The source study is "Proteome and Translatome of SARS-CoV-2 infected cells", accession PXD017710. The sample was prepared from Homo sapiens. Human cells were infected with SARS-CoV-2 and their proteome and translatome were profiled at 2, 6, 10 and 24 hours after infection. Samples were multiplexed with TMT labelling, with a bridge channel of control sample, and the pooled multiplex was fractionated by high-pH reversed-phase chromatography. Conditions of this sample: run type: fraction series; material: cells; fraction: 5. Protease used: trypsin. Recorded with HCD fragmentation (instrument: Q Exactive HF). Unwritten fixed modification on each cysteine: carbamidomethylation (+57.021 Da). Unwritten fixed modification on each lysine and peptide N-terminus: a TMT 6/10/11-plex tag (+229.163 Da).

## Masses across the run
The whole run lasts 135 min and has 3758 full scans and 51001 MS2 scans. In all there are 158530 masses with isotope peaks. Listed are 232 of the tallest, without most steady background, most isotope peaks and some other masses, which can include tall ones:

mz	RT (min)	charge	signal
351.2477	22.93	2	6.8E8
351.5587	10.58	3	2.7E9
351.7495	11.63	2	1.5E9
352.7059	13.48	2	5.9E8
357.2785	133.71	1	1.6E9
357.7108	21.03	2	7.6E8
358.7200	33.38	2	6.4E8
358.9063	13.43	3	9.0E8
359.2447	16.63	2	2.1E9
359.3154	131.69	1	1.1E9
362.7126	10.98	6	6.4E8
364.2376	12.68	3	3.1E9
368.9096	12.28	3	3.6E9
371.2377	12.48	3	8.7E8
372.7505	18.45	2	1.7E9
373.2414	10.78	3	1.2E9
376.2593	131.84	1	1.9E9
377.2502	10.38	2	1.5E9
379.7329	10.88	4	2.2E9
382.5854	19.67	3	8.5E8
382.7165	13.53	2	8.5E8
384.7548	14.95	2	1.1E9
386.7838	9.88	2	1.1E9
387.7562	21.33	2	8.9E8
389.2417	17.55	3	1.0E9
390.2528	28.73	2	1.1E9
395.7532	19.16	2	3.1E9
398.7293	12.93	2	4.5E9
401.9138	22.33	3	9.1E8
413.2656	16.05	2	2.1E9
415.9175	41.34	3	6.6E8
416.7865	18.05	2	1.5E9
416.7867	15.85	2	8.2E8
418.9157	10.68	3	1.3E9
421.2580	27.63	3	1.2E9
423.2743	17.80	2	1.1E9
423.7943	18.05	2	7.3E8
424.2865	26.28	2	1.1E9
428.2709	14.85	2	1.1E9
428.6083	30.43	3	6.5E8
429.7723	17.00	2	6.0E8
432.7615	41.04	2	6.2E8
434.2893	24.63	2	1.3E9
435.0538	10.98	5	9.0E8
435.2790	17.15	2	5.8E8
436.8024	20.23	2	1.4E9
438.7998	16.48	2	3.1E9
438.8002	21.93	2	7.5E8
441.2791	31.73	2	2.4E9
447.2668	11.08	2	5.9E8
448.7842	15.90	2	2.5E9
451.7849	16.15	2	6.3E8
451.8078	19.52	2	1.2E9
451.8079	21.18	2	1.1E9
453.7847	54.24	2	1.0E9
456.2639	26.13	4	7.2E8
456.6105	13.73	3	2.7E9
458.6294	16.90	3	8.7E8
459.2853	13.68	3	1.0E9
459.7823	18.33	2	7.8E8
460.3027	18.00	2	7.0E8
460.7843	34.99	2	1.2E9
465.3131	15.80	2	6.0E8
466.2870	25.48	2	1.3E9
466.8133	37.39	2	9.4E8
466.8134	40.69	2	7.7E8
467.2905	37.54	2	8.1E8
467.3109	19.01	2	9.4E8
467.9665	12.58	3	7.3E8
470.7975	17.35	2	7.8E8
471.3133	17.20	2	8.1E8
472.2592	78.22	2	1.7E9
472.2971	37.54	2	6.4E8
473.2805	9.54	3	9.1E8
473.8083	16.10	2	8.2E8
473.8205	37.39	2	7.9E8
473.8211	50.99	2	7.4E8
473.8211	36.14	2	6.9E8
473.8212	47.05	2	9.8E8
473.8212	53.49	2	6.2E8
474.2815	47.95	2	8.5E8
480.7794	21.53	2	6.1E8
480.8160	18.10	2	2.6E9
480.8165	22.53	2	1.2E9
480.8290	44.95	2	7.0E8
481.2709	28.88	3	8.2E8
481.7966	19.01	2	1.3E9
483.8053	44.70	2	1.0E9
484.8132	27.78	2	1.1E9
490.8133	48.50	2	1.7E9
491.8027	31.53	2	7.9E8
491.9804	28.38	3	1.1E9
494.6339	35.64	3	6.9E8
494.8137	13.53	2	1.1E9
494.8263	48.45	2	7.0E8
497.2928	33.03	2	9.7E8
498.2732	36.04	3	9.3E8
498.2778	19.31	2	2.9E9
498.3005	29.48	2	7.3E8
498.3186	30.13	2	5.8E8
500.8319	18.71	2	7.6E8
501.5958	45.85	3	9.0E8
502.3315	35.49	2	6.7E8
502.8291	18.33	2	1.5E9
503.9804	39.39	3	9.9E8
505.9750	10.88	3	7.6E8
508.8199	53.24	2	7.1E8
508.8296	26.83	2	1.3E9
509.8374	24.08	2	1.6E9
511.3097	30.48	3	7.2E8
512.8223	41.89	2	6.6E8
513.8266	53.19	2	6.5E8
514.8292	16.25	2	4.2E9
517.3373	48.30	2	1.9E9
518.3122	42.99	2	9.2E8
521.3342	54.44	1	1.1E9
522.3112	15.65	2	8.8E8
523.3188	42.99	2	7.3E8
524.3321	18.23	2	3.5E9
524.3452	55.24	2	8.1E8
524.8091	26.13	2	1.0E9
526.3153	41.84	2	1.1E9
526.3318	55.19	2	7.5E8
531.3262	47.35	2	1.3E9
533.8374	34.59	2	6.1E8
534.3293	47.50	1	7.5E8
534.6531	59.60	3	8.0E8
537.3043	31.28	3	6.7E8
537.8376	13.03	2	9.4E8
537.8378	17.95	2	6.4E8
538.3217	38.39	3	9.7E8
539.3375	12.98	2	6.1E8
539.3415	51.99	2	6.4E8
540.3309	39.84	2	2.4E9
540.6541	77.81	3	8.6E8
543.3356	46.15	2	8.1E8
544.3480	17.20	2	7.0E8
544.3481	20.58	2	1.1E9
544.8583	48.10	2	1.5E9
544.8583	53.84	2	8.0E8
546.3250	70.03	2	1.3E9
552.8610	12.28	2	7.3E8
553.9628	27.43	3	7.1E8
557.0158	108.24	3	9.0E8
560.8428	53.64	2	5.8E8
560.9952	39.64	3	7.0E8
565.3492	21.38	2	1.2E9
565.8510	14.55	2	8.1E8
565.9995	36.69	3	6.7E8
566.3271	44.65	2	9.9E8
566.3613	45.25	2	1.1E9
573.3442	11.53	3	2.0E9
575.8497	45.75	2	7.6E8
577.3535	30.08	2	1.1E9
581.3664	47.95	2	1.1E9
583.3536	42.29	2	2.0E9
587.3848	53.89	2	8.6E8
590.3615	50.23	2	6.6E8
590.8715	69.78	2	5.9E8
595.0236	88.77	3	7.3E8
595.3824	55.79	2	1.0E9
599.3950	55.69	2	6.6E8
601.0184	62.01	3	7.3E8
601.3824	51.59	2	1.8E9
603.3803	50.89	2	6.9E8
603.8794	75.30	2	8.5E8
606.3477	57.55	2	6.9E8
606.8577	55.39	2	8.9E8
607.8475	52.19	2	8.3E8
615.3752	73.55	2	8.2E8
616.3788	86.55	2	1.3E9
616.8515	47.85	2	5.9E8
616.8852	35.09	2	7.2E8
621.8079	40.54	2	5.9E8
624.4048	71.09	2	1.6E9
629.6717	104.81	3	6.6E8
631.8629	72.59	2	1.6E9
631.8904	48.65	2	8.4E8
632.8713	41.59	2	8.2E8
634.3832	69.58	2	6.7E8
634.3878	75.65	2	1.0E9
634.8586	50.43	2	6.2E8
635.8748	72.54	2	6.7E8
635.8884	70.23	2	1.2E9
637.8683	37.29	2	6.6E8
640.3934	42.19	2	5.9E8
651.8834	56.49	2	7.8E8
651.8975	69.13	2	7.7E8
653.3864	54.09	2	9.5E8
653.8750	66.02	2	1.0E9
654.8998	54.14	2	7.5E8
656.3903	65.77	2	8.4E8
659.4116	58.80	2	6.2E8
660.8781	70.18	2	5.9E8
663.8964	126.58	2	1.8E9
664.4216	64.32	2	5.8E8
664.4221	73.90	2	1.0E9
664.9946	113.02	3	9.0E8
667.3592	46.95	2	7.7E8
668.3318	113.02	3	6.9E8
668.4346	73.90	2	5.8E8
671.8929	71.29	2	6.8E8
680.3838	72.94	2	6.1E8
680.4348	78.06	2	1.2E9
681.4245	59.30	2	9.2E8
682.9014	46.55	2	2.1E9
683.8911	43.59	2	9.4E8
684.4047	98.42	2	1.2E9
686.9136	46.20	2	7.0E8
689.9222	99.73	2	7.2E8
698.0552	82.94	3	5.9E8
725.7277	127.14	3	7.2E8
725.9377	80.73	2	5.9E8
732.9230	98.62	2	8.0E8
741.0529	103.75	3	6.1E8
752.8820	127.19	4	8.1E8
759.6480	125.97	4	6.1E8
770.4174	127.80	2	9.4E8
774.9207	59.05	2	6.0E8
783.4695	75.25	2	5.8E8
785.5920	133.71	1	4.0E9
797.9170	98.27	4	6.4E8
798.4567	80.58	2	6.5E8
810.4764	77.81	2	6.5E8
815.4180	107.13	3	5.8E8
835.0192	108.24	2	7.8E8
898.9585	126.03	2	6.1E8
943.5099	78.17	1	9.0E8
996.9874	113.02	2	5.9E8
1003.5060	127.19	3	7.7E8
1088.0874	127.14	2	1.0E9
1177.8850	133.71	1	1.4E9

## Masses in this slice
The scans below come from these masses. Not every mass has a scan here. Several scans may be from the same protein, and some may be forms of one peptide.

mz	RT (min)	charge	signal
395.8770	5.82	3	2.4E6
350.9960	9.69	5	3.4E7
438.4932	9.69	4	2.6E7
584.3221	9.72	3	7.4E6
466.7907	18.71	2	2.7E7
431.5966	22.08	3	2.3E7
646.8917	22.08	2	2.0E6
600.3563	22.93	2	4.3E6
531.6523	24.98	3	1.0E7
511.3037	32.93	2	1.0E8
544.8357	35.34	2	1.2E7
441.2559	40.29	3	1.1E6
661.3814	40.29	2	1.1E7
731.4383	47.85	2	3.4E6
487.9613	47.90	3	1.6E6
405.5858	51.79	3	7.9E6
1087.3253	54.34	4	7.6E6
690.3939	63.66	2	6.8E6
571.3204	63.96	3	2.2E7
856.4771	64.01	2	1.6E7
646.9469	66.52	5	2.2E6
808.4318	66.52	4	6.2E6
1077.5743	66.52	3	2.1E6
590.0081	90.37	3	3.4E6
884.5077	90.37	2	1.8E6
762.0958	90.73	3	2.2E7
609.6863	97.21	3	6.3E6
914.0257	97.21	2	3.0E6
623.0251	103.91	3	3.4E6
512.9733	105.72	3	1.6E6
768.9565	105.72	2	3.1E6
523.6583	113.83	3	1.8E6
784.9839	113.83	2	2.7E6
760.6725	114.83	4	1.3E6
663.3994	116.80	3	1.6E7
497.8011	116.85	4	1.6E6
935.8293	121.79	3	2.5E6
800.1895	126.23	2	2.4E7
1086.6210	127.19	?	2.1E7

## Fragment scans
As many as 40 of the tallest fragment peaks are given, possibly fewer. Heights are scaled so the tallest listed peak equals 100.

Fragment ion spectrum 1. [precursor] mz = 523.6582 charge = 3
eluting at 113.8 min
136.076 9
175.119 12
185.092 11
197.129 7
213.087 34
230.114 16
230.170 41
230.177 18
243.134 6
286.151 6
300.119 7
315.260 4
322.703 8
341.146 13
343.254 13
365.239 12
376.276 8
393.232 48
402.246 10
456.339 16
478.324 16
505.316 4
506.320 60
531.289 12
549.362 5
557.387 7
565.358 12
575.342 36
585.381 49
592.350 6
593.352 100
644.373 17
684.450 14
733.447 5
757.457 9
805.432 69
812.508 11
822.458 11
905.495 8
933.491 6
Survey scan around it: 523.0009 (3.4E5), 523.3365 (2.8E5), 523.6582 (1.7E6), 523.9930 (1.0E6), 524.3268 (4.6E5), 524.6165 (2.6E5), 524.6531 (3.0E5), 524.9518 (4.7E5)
Ion assignments: 175.12: y1 | 402.25: y3 | 531.29: y4 | 644.37: y5 | 757.46: y6 | 343.25: b1 | 456.34: b2 | 585.38: b3 | 684.45: b4 | 812.51: b5 | 286.15: y2-NH3 | 315.26: a1 | 557.39: a3 | 230.17: tag ion
Proposed peptide: LLEVQILEVQR (firm, 99%)

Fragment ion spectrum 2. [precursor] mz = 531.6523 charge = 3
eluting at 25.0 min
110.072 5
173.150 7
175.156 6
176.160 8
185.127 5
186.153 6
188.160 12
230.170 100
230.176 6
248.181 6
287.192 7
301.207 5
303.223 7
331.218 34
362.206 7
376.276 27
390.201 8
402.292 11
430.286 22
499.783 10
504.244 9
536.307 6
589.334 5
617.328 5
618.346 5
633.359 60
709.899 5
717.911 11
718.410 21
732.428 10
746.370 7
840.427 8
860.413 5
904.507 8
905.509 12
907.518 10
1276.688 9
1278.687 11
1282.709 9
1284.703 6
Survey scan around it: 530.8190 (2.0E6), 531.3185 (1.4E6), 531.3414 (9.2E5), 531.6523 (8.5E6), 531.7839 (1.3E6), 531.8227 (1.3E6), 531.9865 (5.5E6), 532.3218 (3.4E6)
Ion assignments: 376.28: y1 | 390.20: b1 | 504.24: b2 | 617.33: b3 | 746.37: b4 | 860.41: b5 | 362.21: a1 | 589.33: a3 | 230.17: tag ion
Proposed peptide: CNLENKK (good, 90%)

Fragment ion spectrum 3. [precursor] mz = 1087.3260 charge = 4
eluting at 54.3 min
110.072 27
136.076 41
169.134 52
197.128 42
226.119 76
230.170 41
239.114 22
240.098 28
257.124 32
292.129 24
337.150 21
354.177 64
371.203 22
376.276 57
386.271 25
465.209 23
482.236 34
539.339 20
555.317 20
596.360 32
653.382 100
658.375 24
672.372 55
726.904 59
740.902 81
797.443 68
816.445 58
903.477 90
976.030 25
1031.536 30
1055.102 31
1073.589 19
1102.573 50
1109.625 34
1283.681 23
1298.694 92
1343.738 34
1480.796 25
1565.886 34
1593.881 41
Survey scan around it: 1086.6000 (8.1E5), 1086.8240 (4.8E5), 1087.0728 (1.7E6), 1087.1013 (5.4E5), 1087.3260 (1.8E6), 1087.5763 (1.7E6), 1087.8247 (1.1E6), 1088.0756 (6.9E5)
Ion assignments: 376.28: y1 | 539.34: y2 | 596.36: y3 | 653.38: y4 | 816.45: y5 | 903.48: y6 | 1031.54: y7 | 1102.57: y8 | 1298.69: y10 | 386.27: b1 | 1109.63: b7 | 555.32: b7(2+) | 1343.74: b9 | 672.37: b9(2+) | 1480.80: b10 | 740.90: b10(2+) | 1593.88: b11 | 797.44: b11(2+) | 1073.59: b17(2+) | 1565.89: a11 | 169.13: internal PV-CO | 197.13: internal PV | 226.12: internal QP | 257.12: internal QQ | 292.13: internal YQ | 354.18: internal QQP | 482.24: internal QQQP | 110.07: imm H | 136.08: imm Y | 230.17: tag ion
Proposed peptide: RPLEQQQPHHIPTSAPVYQQPQQQPVAQSYGGYK as its M+2 isotope (good, 85%)

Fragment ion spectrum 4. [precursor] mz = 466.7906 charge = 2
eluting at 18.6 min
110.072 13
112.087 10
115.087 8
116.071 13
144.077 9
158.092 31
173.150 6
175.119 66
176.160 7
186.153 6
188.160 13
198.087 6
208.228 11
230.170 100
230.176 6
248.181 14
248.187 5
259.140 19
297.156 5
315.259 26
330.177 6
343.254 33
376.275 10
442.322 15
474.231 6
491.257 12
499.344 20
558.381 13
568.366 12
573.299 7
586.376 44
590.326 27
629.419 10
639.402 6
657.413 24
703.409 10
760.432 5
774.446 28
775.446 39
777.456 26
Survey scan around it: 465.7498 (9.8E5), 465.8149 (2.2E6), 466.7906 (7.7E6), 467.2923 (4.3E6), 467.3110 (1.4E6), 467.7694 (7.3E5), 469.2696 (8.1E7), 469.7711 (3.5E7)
Ion assignments: 175.12: y1 | 491.26: y5 | 590.33: y6 | 343.25: b1 | 442.32: b2 | 499.34: b3 | 586.38: b4 | 657.41: b5 | 158.09: y1-NH3 | 259.14: y2-NH3 | 330.18: y3-NH3 | 474.23: y5-NH3 | 573.30: y6-NH3 | 568.37: b4-H2O | 639.40: b5-H2O | 315.26: a1 | 558.38: a4 | 629.42: a5 | 112.09: imm R-NH3 | 230.17: tag ion
Proposed peptide: IVGSATR (firm, 99%)

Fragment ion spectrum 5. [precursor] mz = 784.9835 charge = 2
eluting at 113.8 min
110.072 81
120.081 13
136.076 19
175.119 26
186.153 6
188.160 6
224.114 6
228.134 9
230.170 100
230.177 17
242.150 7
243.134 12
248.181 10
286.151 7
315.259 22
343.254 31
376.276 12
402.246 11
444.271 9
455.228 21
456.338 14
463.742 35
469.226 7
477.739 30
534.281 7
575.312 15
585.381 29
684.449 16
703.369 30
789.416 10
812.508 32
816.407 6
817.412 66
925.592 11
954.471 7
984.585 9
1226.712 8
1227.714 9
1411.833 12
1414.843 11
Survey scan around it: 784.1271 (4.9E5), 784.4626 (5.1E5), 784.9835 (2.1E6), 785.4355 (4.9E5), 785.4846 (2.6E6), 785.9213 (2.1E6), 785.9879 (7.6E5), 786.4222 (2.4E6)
Same neutral mass as scan 1, at another charge and at about the same time. The peaks in common include scan 1's b1, b2, b3, b4, b5, y1 and y3.
Ion assignments: 175.12: y1 | 402.25: y3 | 984.59: y8 | 1226.71: y10 | 343.25: b1 | 456.34: b2 | 585.38: b3 | 684.45: b4 | 812.51: b5 | 925.59: b6 | 286.15: y2-NH3 | 315.26: a1 | 230.17: tag ion | 1227.71: y10 13C
Proposed peptide: LLEVQILEVQR (firm, 99%)

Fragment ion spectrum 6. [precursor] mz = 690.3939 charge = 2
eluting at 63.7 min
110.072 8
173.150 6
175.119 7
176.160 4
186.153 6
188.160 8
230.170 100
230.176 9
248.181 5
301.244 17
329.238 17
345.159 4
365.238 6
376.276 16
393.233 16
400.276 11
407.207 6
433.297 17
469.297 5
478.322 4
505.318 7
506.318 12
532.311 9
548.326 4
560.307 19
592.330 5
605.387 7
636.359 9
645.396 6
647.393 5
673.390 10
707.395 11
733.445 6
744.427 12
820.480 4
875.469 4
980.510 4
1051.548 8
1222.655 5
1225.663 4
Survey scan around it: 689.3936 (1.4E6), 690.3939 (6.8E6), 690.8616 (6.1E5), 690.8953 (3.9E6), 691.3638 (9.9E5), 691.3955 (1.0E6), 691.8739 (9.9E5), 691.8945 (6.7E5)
Ion assignments: 376.28: y1 | 505.32: y2 | 636.36: y3 | 707.40: y4 | 820.48: y5 | 980.51: y6 | 1051.55: y7 | 329.24: b1 | 400.28: b2 | 560.31: b3 | 673.39: b4 | 744.43: b5 | 875.47: b6 | 301.24: a1 | 532.31: a3 | 645.40: a4 | 345.16: internal ACI | 230.17: tag ion
Proposed peptide: VACIAMEK (firm, 99%)

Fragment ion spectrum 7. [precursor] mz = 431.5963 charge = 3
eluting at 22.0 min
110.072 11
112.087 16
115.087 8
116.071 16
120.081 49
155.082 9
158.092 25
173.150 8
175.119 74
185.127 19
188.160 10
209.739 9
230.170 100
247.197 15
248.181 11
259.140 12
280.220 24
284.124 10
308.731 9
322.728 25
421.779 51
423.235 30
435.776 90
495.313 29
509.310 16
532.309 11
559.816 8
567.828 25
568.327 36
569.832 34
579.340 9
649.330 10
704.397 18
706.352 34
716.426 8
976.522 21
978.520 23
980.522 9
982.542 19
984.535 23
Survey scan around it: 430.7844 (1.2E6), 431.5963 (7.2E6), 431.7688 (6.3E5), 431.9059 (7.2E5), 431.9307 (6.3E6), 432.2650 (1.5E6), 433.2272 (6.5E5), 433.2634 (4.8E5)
Ion assignments: 175.12: y1 | 423.24: y3 | 649.33: y5 | 706.35: y6 | 322.73: b2(2+) | 435.78: b4(2+) | 509.31: b5(2+) | 158.09: y1-NH3 | 259.14: y2-NH3 | 284.12: internal GPE | 112.09: imm R-NH3 | 120.08: imm F | 230.17: tag ion
Proposed peptide: KGPEFTR (firm, 99%)

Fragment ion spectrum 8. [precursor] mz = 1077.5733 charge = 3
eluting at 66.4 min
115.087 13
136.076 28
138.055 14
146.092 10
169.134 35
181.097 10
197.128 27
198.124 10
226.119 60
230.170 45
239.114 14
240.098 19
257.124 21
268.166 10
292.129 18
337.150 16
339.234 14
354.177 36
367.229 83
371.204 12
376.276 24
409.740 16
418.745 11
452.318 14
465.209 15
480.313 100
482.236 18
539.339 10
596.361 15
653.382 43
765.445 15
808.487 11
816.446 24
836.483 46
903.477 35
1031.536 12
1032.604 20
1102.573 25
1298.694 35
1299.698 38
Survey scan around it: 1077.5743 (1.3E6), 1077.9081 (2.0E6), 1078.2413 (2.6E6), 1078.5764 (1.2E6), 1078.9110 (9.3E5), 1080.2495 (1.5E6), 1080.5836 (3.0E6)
Ion assignments: 376.28: y1 | 539.34: y2 | 596.36: y3 | 653.38: y4 | 816.45: y5 | 903.48: y6 | 1031.54: y7 | 1102.57: y8 | 1298.69: y10 | 367.23: b1 | 480.31: b2 | 765.45: b5 | 836.48: b6 | 418.75: b6(2+) | 1032.60: b8 | 409.74: b6-H2O(2+) | 339.23: a1 | 452.32: a2 | 808.49: a6 | 169.13: internal PV-CO | 197.13: internal PV | 198.12: internal QP-CO | 226.12: internal QP | 257.12: internal QQ | 268.17: internal APV | 292.13: internal YQ | 354.18: internal QQP | 482.24: internal QQPQ | 136.08: imm Y | 230.17: tag ion | 1299.70: y10 13C
Proposed peptide: HIPTSAPVYQQPQQQPVAQSYGGYK (firm, 99%)

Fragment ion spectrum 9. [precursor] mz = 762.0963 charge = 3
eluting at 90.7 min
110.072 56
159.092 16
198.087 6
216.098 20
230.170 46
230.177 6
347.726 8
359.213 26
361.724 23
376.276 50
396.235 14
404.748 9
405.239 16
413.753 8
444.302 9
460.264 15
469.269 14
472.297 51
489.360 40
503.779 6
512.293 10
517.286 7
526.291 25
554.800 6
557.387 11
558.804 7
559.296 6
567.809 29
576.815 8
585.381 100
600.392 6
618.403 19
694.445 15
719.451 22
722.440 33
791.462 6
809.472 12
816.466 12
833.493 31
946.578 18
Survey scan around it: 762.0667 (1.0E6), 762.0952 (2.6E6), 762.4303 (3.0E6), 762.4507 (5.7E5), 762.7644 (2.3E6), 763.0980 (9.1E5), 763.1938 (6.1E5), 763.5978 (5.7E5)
Ion assignments: 376.28: y1 | 489.36: y2 | 618.40: y3 | 719.45: y4 | 833.49: y5 | 946.58: y6 | 359.21: b1 | 472.30: b2 | 585.38: b3 | 722.44: b4 | 361.72: b4(2+) | 809.47: b5 | 405.24: b5(2+) | 469.27: b6(2+) | 526.29: b7(2+) | 576.82: b8(2+) | 600.39: y3-H2O | 816.47: y5-NH3 | 791.46: b5-H2O | 396.24: b5-H2O(2+) | 460.26: b6-H2O(2+) | 517.29: b7-H2O(2+) | 567.81: b8-H2O(2+) | 444.30: a2 | 557.39: a3 | 694.45: a4 | 198.09: internal SQ-H2O | 216.10: internal SQ | 110.07: imm H | 159.09: imm W | 230.17: tag ion
Proposed peptide: ELLHSQNTWLNTELK (firm, 99%)

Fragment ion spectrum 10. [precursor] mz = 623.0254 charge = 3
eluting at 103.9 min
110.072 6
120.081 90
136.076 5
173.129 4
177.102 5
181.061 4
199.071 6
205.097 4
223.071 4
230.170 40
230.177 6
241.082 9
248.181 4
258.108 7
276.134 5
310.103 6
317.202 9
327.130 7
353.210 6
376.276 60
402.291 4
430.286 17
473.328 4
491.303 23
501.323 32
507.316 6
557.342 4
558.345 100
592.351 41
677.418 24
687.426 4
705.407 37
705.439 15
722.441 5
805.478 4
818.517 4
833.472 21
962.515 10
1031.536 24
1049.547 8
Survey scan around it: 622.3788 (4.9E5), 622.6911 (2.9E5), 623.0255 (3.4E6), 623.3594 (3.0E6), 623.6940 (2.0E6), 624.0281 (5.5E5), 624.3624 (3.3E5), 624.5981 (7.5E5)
Ion assignments: 376.28: y1 | 491.30: y2 | 592.35: y3 | 705.44: y4 | 818.52: y5 | 317.20: b1 | 430.29: b2 | 501.32: b3 | 558.35: b4 | 705.41: b5 | 833.47: b6 | 962.52: b7 | 1049.55: b8 | 687.43: y4-H2O | 1031.54: b8-H2O | 402.29: a2 | 473.33: a3 | 677.42: a5 | 805.48: a6 | 177.10: internal GF-CO | 205.10: internal GF | 258.11: internal QE | 276.13: internal FQ | 120.08: imm F | 230.17: tag ion
Proposed peptide: SLAGFQESILTDK (firm, 99%)

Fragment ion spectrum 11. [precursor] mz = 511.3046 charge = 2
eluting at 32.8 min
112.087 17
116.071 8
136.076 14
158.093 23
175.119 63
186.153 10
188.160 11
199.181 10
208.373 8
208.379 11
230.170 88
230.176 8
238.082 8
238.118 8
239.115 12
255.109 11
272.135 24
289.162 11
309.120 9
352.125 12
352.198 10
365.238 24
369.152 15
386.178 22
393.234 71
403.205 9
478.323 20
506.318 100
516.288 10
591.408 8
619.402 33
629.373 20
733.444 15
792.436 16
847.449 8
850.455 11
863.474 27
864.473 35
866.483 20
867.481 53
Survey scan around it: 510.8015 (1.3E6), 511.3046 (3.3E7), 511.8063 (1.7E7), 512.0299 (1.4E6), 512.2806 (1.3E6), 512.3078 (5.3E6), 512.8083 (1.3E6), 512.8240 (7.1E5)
Ion assignments: 175.12: y1 | 289.16: y2 | 403.21: y4 | 516.29: y5 | 506.32: b2 | 619.40: b3 | 733.44: b5 | 158.09: y1-NH3 | 272.14: y2-NH3 | 386.18: y4-NH3 | 478.32: a2 | 591.41: a3 | 112.09: imm R-NH3 | 136.08: imm Y | 230.17: tag ion
Proposed peptide: LYLGGNR (speculative, 30%); alternatively YLLGGNR (speculative, 20%)

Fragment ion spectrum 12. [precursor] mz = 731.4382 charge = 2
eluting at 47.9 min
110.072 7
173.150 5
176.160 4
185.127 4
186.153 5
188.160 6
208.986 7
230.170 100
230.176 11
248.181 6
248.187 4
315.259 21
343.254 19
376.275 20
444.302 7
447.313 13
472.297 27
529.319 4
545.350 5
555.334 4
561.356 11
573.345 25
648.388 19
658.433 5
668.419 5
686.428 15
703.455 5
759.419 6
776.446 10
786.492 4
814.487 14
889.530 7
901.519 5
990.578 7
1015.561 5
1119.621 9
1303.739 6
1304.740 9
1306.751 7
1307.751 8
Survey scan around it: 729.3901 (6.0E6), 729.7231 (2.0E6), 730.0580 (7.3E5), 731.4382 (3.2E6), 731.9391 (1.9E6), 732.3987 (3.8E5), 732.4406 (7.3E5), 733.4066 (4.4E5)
Ion assignments: 376.28: y1 | 447.31: y2 | 561.36: y3 | 648.39: y4 | 776.45: y5 | 889.53: y6 | 990.58: y7 | 1119.62: y8 | 343.25: b1 | 472.30: b2 | 573.35: b3 | 686.43: b4 | 814.49: b5 | 901.52: b6 | 1015.56: b7 | 759.42: y5-NH3 | 555.33: b3-H2O | 668.42: b4-H2O | 315.26: a1 | 444.30: a2 | 545.35: a3 | 658.43: a4 | 786.49: a5 | 230.17: tag ion
Proposed peptide: IETLQSNAK (firm, 99%)

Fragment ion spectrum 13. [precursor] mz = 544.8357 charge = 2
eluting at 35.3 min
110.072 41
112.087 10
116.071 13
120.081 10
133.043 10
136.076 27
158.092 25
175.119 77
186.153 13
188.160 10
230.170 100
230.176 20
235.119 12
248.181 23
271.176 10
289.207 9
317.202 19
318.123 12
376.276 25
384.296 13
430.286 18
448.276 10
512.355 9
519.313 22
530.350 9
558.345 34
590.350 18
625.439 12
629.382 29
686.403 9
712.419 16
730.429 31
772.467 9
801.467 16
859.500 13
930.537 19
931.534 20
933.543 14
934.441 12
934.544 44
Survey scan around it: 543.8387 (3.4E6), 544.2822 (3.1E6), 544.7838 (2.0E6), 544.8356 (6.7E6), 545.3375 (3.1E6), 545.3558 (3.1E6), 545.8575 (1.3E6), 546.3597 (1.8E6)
Ion assignments: 175.12: y1 | 772.47: y7 | 317.20: b1 | 430.29: b2 | 558.35: b3 | 629.38: b4 | 730.43: b5 | 801.47: b6 | 158.09: y1-NH3 | 271.18: y2-NH3 | 712.42: b5-H2O | 289.21: a1 | 530.35: a3 | 112.09: imm R-NH3 | 230.17: tag ion
Proposed peptide: SLQATALR (firm, 99%)

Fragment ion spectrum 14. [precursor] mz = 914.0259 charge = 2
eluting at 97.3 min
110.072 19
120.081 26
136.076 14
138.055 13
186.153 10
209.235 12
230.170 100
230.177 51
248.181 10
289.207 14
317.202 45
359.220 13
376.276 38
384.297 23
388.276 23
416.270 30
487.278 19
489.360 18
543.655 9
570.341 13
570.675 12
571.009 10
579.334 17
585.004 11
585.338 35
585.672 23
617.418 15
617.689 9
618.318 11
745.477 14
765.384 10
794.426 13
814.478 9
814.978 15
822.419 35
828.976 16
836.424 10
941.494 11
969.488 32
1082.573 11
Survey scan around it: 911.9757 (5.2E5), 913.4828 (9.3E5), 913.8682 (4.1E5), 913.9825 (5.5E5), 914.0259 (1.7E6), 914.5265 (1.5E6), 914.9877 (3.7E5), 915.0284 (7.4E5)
Ion assignments: 376.28: y1 | 489.36: y2 | 617.42: y3 | 745.48: y4 | 317.20: b1 | 416.27: b2 | 579.33: b3 | 822.42: b6 | 969.49: b7 | 1082.57: b8 | 289.21: a1 | 388.28: a2 | 794.43: a6 | 941.49: a7 | 120.08: imm F | 136.08: imm Y | 230.17: tag ion
Proposed peptide: SVYGGEFIQQLK (firm, 99%)

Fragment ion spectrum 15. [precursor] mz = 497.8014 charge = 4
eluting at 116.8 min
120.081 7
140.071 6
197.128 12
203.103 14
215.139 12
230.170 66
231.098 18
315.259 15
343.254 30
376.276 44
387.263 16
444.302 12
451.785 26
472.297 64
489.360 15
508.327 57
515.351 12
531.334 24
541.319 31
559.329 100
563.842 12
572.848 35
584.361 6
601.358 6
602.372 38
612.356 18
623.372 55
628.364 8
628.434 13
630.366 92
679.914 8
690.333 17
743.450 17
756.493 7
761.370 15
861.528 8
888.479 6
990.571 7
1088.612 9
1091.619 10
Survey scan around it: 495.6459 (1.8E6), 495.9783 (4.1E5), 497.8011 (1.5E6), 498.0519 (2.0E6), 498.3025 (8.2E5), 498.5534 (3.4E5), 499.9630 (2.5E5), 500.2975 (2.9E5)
Ion assignments: 376.28: y1 | 387.26: y4(2+) | 451.79: y5(2+) | 508.33: y6(2+) | 572.85: y7(2+) | 623.37: y8(2+) | 679.91: y9(2+) | 343.25: b1 | 472.30: b2 | 559.33: b3 | 630.37: b4 | 743.45: b5 | 515.35: y2-NH3 | 628.43: y3-NH3 | 756.49: y4-NH3 | 563.84: y7-H2O(2+) | 541.32: b3-H2O | 612.36: b4-H2O | 315.26: a1 | 444.30: a2 | 531.33: a3 | 602.37: a4 | 197.13: internal LT-H2O | 203.10: internal TE-CO | 215.14: internal LT | 231.10: internal TE | 230.17: tag ion
Proposed peptide: LESALTELEQLRK (firm, 99%)

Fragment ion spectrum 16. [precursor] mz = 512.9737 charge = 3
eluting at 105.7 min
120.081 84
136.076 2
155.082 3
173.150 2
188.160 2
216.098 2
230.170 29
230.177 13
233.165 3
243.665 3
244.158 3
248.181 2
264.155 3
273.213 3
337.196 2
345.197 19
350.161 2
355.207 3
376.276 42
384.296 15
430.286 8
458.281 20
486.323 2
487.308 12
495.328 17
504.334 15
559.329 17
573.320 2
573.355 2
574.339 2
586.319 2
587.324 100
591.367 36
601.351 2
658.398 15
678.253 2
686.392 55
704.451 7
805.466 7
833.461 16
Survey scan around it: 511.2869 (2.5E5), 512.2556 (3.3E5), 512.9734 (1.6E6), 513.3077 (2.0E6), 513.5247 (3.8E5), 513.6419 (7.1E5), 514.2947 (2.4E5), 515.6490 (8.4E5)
Ion assignments: 376.28: y1 | 504.33: y2 | 591.37: y3 | 704.45: y4 | 345.20: b1 | 458.28: b2 | 587.32: b3 | 686.39: b4 | 833.46: b5 | 486.32: y2-H2O | 487.31: y2-NH3 | 244.16: y2-NH3(2+) | 573.36: y3-H2O | 574.34: y3-NH3 | 430.29: a2 | 559.33: a3 | 658.40: a4 | 805.47: a5 | 216.10: internal SQ | 120.08: imm F | 230.17: tag ion
Proposed peptide: DLEVFLSQK (firm, 99%)

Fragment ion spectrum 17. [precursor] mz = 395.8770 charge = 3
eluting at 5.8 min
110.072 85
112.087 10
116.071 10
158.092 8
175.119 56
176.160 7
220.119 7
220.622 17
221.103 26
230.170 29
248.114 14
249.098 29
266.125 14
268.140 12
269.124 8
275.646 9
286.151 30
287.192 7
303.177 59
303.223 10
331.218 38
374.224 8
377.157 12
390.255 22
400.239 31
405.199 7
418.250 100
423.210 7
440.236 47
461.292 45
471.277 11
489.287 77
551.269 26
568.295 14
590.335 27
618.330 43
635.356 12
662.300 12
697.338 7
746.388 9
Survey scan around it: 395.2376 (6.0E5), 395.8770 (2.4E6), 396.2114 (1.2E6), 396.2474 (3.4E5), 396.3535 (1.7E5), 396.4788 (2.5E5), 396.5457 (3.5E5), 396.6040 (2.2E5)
Ion assignments: 175.12: y1 | 303.18: y2 | 440.24: y3 | 220.62: y3(2+) | 568.30: y4 | 697.34: y5 | 331.22: b1 | 418.25: b2 | 489.29: b3 | 618.33: b4 | 746.39: b5 | 158.09: y1-NH3 | 286.15: y2-NH3 | 423.21: y3-NH3 | 551.27: y4-NH3 | 400.24: b2-H2O | 471.28: b3-H2O | 303.22: a1 | 390.26: a2 | 461.29: a3 | 590.34: a4 | 266.13: internal QH | 110.07: imm H | 112.09: imm R-NH3 | 230.17: tag ion
Proposed peptide: TSAEQHQR (firm, 99%)

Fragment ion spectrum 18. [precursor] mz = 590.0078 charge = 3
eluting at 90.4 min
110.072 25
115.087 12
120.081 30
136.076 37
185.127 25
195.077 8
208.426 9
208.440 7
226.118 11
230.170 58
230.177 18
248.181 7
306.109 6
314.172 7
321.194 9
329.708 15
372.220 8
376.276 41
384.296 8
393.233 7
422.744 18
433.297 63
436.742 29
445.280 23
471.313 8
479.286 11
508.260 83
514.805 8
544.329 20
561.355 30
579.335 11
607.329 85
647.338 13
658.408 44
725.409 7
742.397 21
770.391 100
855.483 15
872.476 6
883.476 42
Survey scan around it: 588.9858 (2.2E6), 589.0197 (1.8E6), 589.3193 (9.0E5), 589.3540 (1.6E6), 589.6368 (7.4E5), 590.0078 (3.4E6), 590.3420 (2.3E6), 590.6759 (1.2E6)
Ion assignments: 376.28: y1 | 433.30: y2 | 561.36: y3 | 658.41: y4 | 329.71: y4(2+) | 393.23: b1 | 508.26: b2 | 607.33: b3 | 770.39: b4 | 883.48: b5 | 544.33: y3-NH3 | 321.19: y4-NH3(2+) | 579.34: a3 | 742.40: a4 | 855.48: a5 | 226.12: internal PQ | 136.08: imm Y | 230.17: tag ion
Proposed peptide: YDVYLINPQGK (firm, 99%)

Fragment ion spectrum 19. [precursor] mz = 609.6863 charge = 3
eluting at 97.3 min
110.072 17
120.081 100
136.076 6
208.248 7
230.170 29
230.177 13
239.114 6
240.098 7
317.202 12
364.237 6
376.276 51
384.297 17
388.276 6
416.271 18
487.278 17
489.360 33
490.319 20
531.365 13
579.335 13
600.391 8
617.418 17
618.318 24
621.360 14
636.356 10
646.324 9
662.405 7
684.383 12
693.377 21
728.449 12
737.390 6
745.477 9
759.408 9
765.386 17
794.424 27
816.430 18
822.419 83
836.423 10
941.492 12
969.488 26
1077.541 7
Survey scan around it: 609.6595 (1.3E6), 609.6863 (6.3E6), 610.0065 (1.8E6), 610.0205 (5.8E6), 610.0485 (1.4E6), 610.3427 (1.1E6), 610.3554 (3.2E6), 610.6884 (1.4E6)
Same neutral mass as scan 14, in a different charge state and at about the same time. The peaks in common include that scan's b2, b3, b6, b7, y1, y2, y3 and y4.
Ion assignments: 376.28: y1 | 489.36: y2 | 617.42: y3 | 745.48: y4 | 317.20: b1 | 416.27: b2 | 579.34: b3 | 636.36: b4 | 693.38: b5 | 822.42: b6 | 969.49: b7 | 600.39: y3-NH3 | 728.45: y4-NH3 | 388.28: a2 | 794.42: a6 | 941.49: a7 | 120.08: imm F | 136.08: imm Y | 230.17: tag ion
Proposed peptide: SVYGGEFIQQLK (firm, 99%)

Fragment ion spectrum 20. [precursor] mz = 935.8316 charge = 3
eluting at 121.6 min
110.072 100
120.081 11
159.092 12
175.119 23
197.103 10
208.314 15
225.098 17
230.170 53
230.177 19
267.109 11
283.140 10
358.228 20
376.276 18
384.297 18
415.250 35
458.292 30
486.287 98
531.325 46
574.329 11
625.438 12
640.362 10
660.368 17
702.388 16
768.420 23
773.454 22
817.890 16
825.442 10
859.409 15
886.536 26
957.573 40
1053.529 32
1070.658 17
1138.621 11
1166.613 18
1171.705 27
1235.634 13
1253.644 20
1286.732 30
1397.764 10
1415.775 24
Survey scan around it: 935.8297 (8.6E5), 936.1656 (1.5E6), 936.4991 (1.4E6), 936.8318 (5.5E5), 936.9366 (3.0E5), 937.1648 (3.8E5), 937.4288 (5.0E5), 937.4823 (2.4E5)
Ion assignments: 175.12: y1 | 531.33: y5 | 660.37: y6 | 773.45: y7 | 886.54: y8 | 957.57: y9 | 1070.66: y10 | 1171.71: y11 | 1286.73: y12 | 1415.78: y13 | 358.23: b1 | 415.25: b2 | 486.29: b3 | 640.36: b5 | 768.42: b6 | 825.44: b7 | 1053.53: b11 | 1166.61: b12 | 1253.64: b13 | 817.89: b16(2+) | 1397.76: y13-H2O | 1235.63: b13-H2O | 859.41: b17-H2O(2+) | 458.29: a3 | 1138.62: a12 | 197.10: internal SH-CO | 225.10: internal SH | 267.11: internal HE | 283.14: internal PGQ | 110.07: imm H | 230.17: tag ion
Proposed peptide: QGAPGQGGGGGLSHEDTLALLEGLVSR (firm, 99%)

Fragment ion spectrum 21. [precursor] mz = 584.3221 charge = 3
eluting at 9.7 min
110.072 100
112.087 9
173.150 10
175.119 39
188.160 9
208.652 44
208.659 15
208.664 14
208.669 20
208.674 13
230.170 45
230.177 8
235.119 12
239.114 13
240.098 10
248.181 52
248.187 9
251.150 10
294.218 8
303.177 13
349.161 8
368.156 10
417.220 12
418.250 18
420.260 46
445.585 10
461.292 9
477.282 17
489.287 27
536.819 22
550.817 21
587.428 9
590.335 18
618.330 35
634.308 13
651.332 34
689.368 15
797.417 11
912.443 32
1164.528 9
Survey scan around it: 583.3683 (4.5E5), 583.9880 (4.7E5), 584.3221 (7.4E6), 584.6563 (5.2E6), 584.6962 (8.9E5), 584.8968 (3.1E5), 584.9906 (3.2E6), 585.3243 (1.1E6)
Ion assignments: 175.12: y1 | 303.18: y2 | 417.22: y3 | 651.33: y5 | 912.44: y7 | 1164.53: y9 | 587.43: b1 | 294.22: b1(2+) | 420.26: b3(2+) | 477.28: b4(2+) | 550.82: b5(2+) | 634.31: y5-NH3 | 590.34: b6-H2O(2+) | 235.12: internal PH | 349.16: internal PHN | 110.07: imm H | 112.09: imm R-NH3 | 230.17: tag ion
Proposed peptide: KHDNFPHNQR (firm, 99%)

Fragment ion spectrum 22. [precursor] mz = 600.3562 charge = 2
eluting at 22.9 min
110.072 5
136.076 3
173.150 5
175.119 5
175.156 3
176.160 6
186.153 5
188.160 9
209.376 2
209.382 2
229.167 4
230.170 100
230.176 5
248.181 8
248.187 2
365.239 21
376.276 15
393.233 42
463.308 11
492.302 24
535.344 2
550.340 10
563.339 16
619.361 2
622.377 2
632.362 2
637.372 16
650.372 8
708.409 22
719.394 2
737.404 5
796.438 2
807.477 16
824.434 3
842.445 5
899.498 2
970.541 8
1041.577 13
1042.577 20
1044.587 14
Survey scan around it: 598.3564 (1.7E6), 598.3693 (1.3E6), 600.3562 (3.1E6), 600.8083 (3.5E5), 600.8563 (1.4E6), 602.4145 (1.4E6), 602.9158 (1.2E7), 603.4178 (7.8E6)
Ion assignments: 376.28: y1 | 463.31: y2 | 550.34: y3 | 637.37: y4 | 708.41: y5 | 807.48: y6 | 393.23: b1 | 492.30: b2 | 563.34: b3 | 650.37: b4 | 737.40: b5 | 824.43: b6 | 619.36: y4-H2O | 632.36: b4-H2O | 719.39: b5-H2O | 365.24: a1 | 535.34: a3 | 622.38: a4 | 796.44: a6 | 136.08: imm Y | 230.17: tag ion
Proposed peptide: YVASSSK (firm, 99%)

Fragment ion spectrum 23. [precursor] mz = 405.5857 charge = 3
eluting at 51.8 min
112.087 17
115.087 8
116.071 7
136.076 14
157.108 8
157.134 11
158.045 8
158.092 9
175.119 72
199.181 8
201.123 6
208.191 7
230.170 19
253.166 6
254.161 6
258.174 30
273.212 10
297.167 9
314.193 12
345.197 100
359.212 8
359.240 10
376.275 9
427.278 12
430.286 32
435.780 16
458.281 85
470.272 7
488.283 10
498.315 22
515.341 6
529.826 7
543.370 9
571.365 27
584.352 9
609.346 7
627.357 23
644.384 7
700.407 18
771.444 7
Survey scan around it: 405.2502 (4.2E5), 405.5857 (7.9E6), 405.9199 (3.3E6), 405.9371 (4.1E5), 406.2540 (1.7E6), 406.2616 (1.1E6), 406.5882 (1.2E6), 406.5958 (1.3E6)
Ion assignments: 175.12: y1 | 515.34: y4 | 258.17: y4(2+) | 644.38: y5 | 435.78: y7(2+) | 345.20: b1 | 458.28: b2 | 571.37: b3 | 700.41: b4 | 771.44: b5 | 157.11: y1-H2O | 158.09: y1-NH3 | 314.19: y2-NH3 | 427.28: y3-NH3 | 498.32: y4-NH3 | 627.36: y5-NH3 | 430.29: a2 | 543.37: a3 | 470.27: internal EAIR | 112.09: imm R-NH3 | 230.17: tag ion
Proposed peptide: DLIEAIRR (firm, 99%)

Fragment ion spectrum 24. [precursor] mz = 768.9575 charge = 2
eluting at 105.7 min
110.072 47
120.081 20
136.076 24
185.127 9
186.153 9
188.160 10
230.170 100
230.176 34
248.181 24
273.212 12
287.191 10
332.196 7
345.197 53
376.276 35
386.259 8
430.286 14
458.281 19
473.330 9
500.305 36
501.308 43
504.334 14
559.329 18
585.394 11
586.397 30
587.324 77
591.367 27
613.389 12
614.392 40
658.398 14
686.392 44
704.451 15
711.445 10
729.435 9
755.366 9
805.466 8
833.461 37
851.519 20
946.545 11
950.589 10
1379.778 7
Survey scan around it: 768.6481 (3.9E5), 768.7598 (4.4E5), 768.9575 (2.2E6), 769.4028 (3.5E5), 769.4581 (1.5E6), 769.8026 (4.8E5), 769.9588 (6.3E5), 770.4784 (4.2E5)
Same neutral mass as scan 16, at another charge and at about the same time. The peaks in common include that scan's b2, b3, b4, b5, y1, y2, y3 and y4.
Ion assignments: 376.28: y1 | 504.33: y2 | 591.37: y3 | 704.45: y4 | 851.52: y5 | 950.59: y6 | 345.20: b1 | 458.28: b2 | 587.32: b3 | 686.39: b4 | 833.46: b5 | 946.55: b6 | 430.29: a2 | 559.33: a3 | 658.40: a4 | 805.47: a5 | 120.08: imm F | 230.17: tag ion
Proposed peptide: DLEVFLSQK (firm, 99%)

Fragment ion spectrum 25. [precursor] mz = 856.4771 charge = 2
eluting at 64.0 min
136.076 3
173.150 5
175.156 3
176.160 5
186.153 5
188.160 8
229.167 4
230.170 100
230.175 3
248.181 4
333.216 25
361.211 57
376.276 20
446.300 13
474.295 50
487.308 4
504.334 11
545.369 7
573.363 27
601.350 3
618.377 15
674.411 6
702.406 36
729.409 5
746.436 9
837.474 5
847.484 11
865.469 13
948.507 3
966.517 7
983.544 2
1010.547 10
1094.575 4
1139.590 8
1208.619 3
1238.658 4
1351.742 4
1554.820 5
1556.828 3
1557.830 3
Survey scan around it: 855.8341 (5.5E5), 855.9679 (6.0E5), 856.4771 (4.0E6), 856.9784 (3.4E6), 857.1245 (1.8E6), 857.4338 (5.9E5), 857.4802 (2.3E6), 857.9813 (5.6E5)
Ion assignments: 376.28: y1 | 504.33: y2 | 618.38: y3 | 746.44: y4 | 847.48: y5 | 1010.55: y6 | 1139.59: y7 | 1238.66: y8 | 1351.74: y9 | 361.21: b1 | 474.30: b2 | 573.36: b3 | 702.41: b4 | 865.47: b5 | 966.52: b6 | 1094.58: b7 | 1208.62: b8 | 487.31: y2-NH3 | 601.35: y3-NH3 | 729.41: y4-NH3 | 948.51: b6-H2O | 333.22: a1 | 446.30: a2 | 545.37: a3 | 674.41: a4 | 837.47: a5 | 136.08: imm Y | 230.17: tag ion
Proposed peptide: MLVEYTQNQK (firm, 99%)

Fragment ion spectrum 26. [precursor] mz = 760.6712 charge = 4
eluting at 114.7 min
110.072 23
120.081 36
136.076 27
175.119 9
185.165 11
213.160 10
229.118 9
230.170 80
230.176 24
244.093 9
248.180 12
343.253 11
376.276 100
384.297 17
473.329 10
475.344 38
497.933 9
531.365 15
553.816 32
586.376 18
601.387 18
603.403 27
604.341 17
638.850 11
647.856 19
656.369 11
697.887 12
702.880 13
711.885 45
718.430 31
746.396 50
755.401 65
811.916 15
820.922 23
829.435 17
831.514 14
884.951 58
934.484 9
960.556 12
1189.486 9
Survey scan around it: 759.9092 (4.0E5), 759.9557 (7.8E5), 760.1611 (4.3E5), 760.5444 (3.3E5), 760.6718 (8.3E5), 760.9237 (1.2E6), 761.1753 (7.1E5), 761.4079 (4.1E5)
Ion assignments: 376.28: y1 | 475.34: y2 | 603.40: y3 | 718.43: y4 | 831.51: y5 | 960.56: y6 | 553.82: b5(2+) | 604.34: b6(2+) | 647.86: b7(2+) | 711.89: b8(2+) | 755.40: b9(2+) | 820.92: b10(2+) | 884.95: b11(2+) | 934.48: b12(2+) | 586.38: y3-NH3 | 638.85: b7-H2O(2+) | 702.88: b8-H2O(2+) | 746.40: b9-H2O(2+) | 811.92: b10-H2O(2+) | 185.17: internal VL-CO | 213.16: internal VL | 229.12: internal VE | 244.09: internal QD | 120.08: imm F | 230.17: tag ion
Proposed peptide: KFEQDTSQSMQVLVEIDQVK (firm, 99%)

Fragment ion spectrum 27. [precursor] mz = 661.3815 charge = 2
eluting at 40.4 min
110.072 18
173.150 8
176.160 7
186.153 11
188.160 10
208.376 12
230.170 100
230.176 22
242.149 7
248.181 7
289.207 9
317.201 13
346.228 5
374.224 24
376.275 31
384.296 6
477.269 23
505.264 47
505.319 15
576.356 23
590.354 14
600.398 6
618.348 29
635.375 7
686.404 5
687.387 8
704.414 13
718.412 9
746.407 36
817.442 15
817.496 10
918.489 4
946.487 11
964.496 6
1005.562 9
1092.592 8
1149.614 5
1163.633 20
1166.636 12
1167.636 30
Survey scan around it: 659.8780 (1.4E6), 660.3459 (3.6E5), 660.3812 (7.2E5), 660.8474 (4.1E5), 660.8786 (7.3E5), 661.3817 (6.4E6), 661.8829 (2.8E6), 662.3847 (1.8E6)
Ion assignments: 376.28: y1 | 505.32: y2 | 576.36: y3 | 704.41: y4 | 817.50: y5 | 1005.56: y7 | 317.20: b1 | 374.22: b2 | 505.26: b3 | 618.35: b4 | 746.41: b5 | 817.44: b6 | 946.49: b7 | 686.40: y4-H2O | 687.39: y4-NH3 | 289.21: a1 | 346.23: a2 | 477.27: a3 | 590.35: a4 | 718.41: a5 | 918.49: a7 | 242.15: internal LQ | 230.17: tag ion
Proposed peptide: SGMLQAEK (firm, 99%)

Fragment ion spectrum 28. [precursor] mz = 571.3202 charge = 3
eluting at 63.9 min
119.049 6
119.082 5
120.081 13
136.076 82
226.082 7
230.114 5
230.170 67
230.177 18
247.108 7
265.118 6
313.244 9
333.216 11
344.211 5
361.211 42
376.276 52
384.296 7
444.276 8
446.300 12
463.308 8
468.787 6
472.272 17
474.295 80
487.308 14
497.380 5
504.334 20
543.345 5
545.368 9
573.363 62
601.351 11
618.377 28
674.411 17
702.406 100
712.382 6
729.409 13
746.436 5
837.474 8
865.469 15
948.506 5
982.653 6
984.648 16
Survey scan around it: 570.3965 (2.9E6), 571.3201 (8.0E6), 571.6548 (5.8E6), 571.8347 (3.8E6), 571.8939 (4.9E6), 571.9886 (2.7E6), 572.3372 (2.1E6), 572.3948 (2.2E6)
Same neutral mass as scan 25, at another charge and at about the same time. The peaks in common include that scan's b2, b3, b4, b5, y1, y2, y3 and y4.
Ion assignments: 376.28: y1 | 504.33: y2 | 618.38: y3 | 746.44: y4 | 361.21: b1 | 474.30: b2 | 573.36: b3 | 702.41: b4 | 865.47: b5 | 487.31: y2-NH3 | 601.35: y3-NH3 | 729.41: y4-NH3 | 948.51: b6-H2O | 333.22: a1 | 446.30: a2 | 545.37: a3 | 674.41: a4 | 837.47: a5 | 230.11: internal TQ | 247.11: internal YT-H2O | 265.12: internal YT | 136.08: imm Y | 230.17: tag ion
Proposed peptide: MLVEYTQNQK (firm, 99%)

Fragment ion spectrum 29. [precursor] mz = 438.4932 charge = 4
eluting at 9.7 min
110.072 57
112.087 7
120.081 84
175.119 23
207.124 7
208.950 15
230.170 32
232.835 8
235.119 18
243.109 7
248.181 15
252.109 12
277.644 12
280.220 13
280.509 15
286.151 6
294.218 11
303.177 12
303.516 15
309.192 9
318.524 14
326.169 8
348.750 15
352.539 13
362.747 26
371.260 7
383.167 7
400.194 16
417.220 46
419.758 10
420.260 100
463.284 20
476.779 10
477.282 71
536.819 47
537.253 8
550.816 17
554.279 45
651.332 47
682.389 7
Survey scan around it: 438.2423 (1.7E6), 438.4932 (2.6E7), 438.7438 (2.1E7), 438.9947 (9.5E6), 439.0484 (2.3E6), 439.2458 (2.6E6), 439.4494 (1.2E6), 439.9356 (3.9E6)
The same neutral mass as scan 21, at another charge and at about the same time. Shared peaks include that scan's b1(2+), b3(2+), b4(2+), b5(2+), y1, y2, y3 and y5.
Ion assignments: 175.12: y1 | 303.18: y2 | 417.22: y3 | 554.28: y4 | 277.64: y4(2+) | 651.33: y5 | 326.17: y5(2+) | 294.22: b1(2+) | 362.75: b2(2+) | 420.26: b3(2+) | 280.51: b3(3+) | 477.28: b4(2+) | 318.52: b4(3+) | 550.82: b5(2+) | 286.15: y2-NH3 | 400.19: y3-NH3 | 537.25: y4-NH3 | 207.12: internal PH-CO | 235.12: internal PH | 243.11: internal NQ | 252.11: internal HN | 110.07: imm H | 112.09: imm R-NH3 | 120.08: imm F | 230.17: tag ion
Proposed peptide: KHDNFPHNQR (firm, 99%)

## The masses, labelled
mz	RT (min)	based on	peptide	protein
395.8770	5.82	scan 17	TSAEQHQR	GCC2
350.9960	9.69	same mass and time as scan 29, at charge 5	KHDNFPHNQR	TSNAX
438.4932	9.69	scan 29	KHDNFPHNQR	TSNAX
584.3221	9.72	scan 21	KHDNFPHNQR	TSNAX
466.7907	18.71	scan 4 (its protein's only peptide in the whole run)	IVGSATR	SLC7A7 (rests on one peptide)
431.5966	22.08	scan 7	KGPEFTR	RPRD1B
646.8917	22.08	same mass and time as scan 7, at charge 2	KGPEFTR	RPRD1B
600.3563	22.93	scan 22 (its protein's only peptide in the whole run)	YVASSSK	NLE1 (rests on one peptide)
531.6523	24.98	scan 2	CNLENKK	TPR
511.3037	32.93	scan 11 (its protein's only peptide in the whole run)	LYLGGNR (only a guess)	LRRC10B, if the peptide is right (rests on one peptide)
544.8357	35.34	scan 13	SLQATALR	TEX10
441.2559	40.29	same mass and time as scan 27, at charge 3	SGMLQAEK	TPR
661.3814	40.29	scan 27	SGMLQAEK	TPR
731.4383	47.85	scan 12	IETLQSNAK	GCC2
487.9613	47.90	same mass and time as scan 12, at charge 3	IETLQSNAK	GCC2
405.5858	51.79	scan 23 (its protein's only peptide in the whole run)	DLIEAIRR	MIEN1 (rests on one peptide)
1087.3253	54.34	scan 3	RPLEQQQPHHIPTSAPVYQQPQQQPVAQSYGGYK as its M+2 isotope	LASP1
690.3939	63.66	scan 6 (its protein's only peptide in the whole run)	VACIAMEK	CASK (rests on one peptide)
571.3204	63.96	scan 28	MLVEYTQNQK	RPRD1B
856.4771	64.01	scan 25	MLVEYTQNQK	RPRD1B
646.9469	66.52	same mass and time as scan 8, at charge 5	HIPTSAPVYQQPQQQPVAQSYGGYK	LASP1
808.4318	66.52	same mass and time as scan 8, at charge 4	HIPTSAPVYQQPQQQPVAQSYGGYK	LASP1
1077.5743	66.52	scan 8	HIPTSAPVYQQPQQQPVAQSYGGYK	LASP1
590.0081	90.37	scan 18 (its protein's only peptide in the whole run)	YDVYLINPQGK	MECP2 (rests on one peptide)
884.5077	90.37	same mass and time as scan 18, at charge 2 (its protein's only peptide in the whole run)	YDVYLINPQGK	MECP2 (rests on one peptide)
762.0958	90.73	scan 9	ELLHSQNTWLNTELK	TPR
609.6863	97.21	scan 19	SVYGGEFIQQLK	RPRD1B
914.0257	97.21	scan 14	SVYGGEFIQQLK	RPRD1B
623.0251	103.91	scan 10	SLAGFQESILTDK	COG7
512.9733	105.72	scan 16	DLEVFLSQK	GCC2
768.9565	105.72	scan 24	DLEVFLSQK	GCC2
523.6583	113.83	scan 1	LLEVQILEVQR	GCC2
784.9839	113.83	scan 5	LLEVQILEVQR	GCC2
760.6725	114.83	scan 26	KFEQDTSQSMQVLVEIDQVK	COG7
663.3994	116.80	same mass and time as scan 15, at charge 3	LESALTELEQLRK	TPR
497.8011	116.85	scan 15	LESALTELEQLRK	TPR
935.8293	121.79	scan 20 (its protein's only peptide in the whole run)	QGAPGQGGGGGLSHEDTLALLEGLVSR	SUN2 (rests on one peptide)
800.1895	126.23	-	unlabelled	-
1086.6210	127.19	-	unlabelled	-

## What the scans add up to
- Scans 1, 5, 12, 16, 17 and 24: 4 peptides of GRIP and coiled-coil domain-containing protein 2 (GCC2, Q8IWJ2). These scans cover residues 707-715, 1075-1094 and 1283-1290 of its 1684 residues.
- Scans 2, 9, 15 and 27: 4 peptides of Nucleoprotein TPR (TPR, P12270). These scans cover residues 188-202, 224-230, 583-595 and 1318-1325 of its 2363 residues.
- Scans 3 and 8: 2 peptides of LIM and SH3 domain protein 1 (LASP1, Q14847). These scans cover residues 154-187 of its 261 residues.
- Scans 7, 14, 19, 25 and 28: 3 peptides of Regulation of nuclear pre-mRNA domain-containing protein 1B (RPRD1B, Q9NQG5). These scans cover residues 73-79, 115-126 and 257-266 of its 326 residues.
- Scans 10 and 26: 2 peptides of Conserved oligomeric Golgi complex subunit 7 (COG7, P83436). These scans cover residues 96-115 and 509-521 of its 770 residues.